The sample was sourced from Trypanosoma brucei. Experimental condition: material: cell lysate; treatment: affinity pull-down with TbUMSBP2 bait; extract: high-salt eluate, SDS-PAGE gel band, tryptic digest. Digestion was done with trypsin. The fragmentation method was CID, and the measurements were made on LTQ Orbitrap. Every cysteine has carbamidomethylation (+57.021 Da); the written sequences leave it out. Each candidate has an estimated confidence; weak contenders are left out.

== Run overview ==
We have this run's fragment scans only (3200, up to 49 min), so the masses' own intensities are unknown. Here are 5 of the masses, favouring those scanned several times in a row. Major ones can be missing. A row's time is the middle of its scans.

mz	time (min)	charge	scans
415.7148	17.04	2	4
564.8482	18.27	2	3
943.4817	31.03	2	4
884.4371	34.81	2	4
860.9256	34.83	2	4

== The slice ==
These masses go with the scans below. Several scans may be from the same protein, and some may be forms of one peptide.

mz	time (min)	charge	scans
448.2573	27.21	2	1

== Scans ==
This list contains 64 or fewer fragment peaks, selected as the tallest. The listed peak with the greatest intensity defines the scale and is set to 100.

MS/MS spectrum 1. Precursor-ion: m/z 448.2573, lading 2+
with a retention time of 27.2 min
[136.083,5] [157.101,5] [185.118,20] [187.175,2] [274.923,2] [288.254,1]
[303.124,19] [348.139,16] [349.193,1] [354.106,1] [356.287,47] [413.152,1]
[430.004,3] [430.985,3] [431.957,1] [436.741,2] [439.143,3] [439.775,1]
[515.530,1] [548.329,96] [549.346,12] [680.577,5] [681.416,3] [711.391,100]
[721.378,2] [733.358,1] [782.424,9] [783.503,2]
Fragment assignments: y4 548.329, y5 711.391, y6 782.424, b6 721.378
Assignment: IAYPLYR
Certainty: leaning, 75%
From: Elongation initiation factor 2 alpha subunit, putative (Tb03.27C5.290, Q57ZM2), if the peptide is right

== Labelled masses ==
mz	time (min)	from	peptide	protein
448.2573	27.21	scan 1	IAYPLYR (uncertain)	Tb03.27C5.290, if the peptide is right